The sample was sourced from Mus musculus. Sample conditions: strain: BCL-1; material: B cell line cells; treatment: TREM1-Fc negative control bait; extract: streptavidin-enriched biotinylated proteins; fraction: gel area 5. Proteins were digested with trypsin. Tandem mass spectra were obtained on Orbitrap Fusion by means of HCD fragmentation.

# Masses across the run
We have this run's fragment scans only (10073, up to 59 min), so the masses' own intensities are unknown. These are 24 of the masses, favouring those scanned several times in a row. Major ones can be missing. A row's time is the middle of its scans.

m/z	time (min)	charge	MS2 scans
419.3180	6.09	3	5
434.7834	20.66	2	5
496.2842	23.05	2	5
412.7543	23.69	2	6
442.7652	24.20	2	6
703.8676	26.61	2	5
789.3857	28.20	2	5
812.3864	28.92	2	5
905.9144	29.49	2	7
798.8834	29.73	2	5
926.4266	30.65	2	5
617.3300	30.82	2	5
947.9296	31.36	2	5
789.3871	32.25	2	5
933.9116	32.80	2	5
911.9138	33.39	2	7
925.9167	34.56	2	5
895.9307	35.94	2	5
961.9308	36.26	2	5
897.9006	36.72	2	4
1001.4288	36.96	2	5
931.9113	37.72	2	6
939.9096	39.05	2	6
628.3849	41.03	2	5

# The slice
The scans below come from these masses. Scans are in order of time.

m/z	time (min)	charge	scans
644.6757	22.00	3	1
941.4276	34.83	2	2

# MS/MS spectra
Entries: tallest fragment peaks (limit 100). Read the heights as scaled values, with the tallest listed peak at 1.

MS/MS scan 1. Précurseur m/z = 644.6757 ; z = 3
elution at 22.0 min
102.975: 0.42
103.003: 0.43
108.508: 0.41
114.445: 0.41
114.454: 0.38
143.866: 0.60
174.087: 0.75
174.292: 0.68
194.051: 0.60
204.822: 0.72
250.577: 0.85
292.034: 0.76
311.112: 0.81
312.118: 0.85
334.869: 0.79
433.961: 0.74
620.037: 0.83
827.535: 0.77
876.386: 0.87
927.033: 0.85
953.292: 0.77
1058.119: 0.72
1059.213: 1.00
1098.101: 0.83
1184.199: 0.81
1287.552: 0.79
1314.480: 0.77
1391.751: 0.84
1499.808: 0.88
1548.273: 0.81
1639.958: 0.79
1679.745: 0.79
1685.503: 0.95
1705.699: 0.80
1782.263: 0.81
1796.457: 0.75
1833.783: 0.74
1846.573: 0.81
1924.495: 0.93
Fragment assignments: 1499.808 b13
Putative peptide: NAFVKALQQEQEIEQR at M+1 [0.30] or STFGNEEQPVLKASLPSK [0.05]

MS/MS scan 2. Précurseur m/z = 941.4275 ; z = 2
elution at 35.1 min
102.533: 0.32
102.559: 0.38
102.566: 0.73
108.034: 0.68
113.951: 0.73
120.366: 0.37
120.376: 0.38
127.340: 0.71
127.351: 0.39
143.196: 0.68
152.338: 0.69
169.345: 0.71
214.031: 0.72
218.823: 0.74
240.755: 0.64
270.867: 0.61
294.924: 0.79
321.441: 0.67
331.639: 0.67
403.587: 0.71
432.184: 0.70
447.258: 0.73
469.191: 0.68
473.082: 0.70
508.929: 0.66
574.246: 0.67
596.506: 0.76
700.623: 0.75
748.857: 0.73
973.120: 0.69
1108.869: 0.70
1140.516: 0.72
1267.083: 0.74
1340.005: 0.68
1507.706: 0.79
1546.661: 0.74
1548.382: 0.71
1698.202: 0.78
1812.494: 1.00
Fragment assignments: 1140.516 y11 | 1546.661 b14
Putative peptide: QEEEPQDDTASTSKTSK at M+1 [0.50]

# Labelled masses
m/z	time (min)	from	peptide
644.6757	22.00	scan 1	NAFVKALQQEQEIEQR at M+1 (only a guess)
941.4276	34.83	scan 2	QEEEPQDDTASTSKTSK at M+1 (uncertain)